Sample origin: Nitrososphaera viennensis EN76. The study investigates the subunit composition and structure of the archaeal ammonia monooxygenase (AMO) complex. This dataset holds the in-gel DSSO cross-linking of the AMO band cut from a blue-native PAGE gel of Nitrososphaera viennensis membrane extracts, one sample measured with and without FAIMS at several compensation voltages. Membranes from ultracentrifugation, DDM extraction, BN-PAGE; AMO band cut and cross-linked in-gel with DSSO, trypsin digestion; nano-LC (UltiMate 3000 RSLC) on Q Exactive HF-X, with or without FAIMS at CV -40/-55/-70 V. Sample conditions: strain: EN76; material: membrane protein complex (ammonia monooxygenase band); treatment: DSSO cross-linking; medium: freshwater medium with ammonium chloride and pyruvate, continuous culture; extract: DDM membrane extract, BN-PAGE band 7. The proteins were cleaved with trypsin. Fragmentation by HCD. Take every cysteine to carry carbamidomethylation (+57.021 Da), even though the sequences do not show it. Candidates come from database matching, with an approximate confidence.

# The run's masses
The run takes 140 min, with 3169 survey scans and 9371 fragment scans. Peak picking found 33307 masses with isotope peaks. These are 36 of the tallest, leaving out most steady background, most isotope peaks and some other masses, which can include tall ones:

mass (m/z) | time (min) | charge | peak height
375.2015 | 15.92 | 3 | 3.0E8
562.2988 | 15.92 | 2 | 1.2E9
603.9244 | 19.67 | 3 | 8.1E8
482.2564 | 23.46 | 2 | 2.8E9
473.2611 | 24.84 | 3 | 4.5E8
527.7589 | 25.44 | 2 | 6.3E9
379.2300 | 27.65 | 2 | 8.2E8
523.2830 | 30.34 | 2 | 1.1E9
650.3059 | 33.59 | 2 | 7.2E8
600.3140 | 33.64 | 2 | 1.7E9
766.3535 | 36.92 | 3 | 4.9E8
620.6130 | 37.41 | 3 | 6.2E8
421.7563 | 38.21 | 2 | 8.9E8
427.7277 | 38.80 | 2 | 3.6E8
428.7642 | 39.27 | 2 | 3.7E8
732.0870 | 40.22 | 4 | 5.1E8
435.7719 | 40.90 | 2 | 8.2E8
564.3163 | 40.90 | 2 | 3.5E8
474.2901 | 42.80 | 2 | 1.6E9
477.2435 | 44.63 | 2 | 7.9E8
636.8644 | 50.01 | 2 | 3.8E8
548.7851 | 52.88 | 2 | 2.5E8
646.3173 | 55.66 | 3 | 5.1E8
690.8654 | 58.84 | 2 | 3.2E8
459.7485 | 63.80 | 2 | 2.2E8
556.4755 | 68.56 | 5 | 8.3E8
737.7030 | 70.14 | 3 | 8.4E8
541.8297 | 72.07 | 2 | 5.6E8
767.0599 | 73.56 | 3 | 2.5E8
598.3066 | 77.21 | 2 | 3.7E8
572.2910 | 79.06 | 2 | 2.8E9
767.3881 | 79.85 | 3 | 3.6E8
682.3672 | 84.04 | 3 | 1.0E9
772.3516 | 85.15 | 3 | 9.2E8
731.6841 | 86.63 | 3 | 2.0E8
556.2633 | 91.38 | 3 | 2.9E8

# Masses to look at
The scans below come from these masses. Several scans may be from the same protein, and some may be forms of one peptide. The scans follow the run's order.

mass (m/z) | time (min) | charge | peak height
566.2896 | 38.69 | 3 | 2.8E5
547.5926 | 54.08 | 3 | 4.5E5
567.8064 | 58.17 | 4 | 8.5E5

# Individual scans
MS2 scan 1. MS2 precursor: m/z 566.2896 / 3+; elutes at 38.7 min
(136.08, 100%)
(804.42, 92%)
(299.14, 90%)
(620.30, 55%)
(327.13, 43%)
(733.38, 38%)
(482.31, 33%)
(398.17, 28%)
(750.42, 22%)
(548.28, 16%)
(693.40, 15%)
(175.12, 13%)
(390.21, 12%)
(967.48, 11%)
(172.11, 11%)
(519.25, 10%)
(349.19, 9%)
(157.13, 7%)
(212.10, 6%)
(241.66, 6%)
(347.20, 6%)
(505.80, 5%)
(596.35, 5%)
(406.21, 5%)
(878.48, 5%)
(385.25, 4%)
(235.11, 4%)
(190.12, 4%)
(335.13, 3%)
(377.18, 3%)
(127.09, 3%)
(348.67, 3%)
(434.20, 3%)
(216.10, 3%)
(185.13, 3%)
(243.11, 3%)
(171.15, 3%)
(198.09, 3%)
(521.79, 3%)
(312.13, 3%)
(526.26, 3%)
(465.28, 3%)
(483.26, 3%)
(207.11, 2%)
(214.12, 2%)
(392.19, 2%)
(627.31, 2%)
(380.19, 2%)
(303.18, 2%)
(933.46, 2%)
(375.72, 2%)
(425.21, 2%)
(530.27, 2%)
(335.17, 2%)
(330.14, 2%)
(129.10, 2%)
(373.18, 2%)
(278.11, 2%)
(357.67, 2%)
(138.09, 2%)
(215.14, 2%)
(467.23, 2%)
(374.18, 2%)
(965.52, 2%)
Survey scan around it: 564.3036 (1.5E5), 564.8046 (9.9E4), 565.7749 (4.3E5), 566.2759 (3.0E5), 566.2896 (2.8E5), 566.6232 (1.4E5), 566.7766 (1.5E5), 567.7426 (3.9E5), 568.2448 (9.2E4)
Peaks accounted for:
m/z 175.12: y1 +R
m/z 385.25: y3 +PI
m/z 482.31: y4 +P
m/z 241.66: y4++
m/z 596.35: y5 +N
m/z 693.40: y6 +P
m/z 347.20: y6++
m/z 750.42: y7 +G
m/z 375.72: y7++
m/z 878.48: y8 +Q
m/z 965.52: y9 +S
m/z 483.26: y9++
m/z 243.11: b2 +QN
m/z 330.14: b3 +S
m/z 465.28: y4-NH3
m/z 312.13: b3-H2O
m/z 425.21: b4-H2O
m/z 526.26: b5-H2O
m/z 627.31: b6-H2O
Best hit: QNSITTSSQGPNPPIR
Confidence in the match: very strong
Source protein: Uncharacterized protein (NVIE_028900, A0A060HUR1)

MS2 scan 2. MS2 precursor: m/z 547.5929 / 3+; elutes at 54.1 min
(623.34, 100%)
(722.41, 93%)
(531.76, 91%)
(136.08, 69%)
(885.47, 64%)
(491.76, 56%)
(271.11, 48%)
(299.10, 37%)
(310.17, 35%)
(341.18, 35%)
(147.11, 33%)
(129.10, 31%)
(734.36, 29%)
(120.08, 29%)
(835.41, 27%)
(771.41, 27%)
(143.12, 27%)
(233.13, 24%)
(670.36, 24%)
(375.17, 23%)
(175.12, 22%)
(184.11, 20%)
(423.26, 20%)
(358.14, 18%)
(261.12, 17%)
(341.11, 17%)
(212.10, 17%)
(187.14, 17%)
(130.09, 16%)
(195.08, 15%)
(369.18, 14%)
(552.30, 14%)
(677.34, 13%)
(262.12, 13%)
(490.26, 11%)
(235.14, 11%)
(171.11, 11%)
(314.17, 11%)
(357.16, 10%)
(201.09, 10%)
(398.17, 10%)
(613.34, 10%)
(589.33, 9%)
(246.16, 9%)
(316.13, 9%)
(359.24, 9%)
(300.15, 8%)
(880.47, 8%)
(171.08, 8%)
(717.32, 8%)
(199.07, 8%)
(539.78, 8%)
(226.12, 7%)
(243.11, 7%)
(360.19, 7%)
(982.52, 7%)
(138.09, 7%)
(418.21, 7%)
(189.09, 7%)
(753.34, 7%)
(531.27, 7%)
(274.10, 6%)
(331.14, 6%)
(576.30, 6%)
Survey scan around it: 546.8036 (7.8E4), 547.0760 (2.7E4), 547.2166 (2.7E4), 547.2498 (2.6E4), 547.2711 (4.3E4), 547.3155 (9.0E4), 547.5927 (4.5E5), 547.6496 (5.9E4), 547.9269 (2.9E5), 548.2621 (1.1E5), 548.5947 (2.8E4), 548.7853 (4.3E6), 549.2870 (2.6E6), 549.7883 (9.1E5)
Peaks accounted for:
m/z 175.12: y1 +R
m/z 246.16: y2 +A
m/z 359.24: y3 +L
m/z 677.34: y6 +GNM(+15.99)
m/z 734.36: y7 +G
m/z 835.41: y8 +T
m/z 418.21: y8++
m/z 274.10: b3 +ESG
m/z 613.34: y6-CH4SO
m/z 670.36: y7-CH4SO
m/z 771.41: y8-CH4SO
m/z 199.07: b2-H2O
m/z 369.18: b4-H2O
m/z 717.32: b7-H2O
m/z 189.09: a2
m/z 120.08: imm. F
Best hit: ESGIFNSATGGNM(+15.99)LAR
Confidence in the match: strong
Source protein: Uncharacterized protein (NVIE_000990, A0A060HFY0)

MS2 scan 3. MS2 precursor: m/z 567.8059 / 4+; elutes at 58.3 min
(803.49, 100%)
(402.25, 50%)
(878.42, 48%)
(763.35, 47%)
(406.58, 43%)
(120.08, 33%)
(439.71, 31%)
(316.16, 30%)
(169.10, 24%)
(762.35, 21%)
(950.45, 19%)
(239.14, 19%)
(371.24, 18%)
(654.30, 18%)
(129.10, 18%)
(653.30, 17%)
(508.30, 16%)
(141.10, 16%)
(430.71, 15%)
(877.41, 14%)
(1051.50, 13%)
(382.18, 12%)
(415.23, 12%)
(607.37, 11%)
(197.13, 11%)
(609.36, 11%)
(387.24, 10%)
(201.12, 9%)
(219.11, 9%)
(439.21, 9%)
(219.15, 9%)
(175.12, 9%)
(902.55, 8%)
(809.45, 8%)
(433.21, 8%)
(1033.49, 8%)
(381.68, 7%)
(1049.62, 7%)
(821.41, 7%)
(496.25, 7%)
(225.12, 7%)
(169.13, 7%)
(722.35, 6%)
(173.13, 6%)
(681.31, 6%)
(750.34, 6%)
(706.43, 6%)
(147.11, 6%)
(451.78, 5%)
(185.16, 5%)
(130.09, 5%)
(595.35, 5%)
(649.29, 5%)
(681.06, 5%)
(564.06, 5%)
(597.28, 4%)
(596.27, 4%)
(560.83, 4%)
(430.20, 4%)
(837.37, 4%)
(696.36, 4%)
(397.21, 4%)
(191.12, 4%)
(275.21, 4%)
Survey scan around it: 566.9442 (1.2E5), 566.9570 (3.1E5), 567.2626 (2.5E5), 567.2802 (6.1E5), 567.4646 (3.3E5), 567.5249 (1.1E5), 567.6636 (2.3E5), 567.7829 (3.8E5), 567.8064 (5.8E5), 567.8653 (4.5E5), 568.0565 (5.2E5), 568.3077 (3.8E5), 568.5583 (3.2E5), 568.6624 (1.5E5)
Peaks accounted for:
m/z 175.12: y1 +R
m/z 371.24: y3 +PV
m/z 508.30: y4 +H
m/z 607.37: y5 +V
m/z 706.43: y6 +V
m/z 803.49: y7 +P
m/z 402.25: y7++
m/z 902.55: y8 +V
m/z 451.78: y8++
m/z 1049.62: y9 +F
m/z 560.83: y10++ +A
m/z 609.36: y11++ +P
m/z 406.58: y11+++
m/z 201.12: b2 +LS
m/z 722.35: b7
m/z 821.41: b8 +V
m/z 950.45: b9 +E
m/z 1051.50: b10 +T
m/z 1033.49: b10-H2O
m/z 173.13: a2
m/z 141.10: int(PA-CO)
m/z 169.10: int(PA)
m/z 169.13: int(VP-CO)
m/z 191.12: int(AF-CO)
m/z 197.13: int(VP)
m/z 219.11: int(AF)
m/z 316.16: int(PAF)
m/z 415.23: int(PAFV)
m/z 649.29: int(PHGEVE)
m/z 120.08: imm. F
Best hit: LSTPHGEVETPAFVPVVHPVR
Confidence in the match: very strong
Source protein: tRNA-guanine(15) transglycosylase (tgtA, A0A060HIV8)

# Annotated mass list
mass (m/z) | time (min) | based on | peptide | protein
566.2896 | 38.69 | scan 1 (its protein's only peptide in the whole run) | QNSITTSSQGPNPPIR | Uncharacterized protein (A0A060HUR1) (rests on one peptide)
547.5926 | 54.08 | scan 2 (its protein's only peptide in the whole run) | ESGIFNSATGGNM(+15.99)LAR | Uncharacterized protein (A0A060HFY0) (rests on one peptide)
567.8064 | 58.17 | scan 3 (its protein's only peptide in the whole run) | LSTPHGEVETPAFVPVVHPVR | tgtA (rests on one peptide)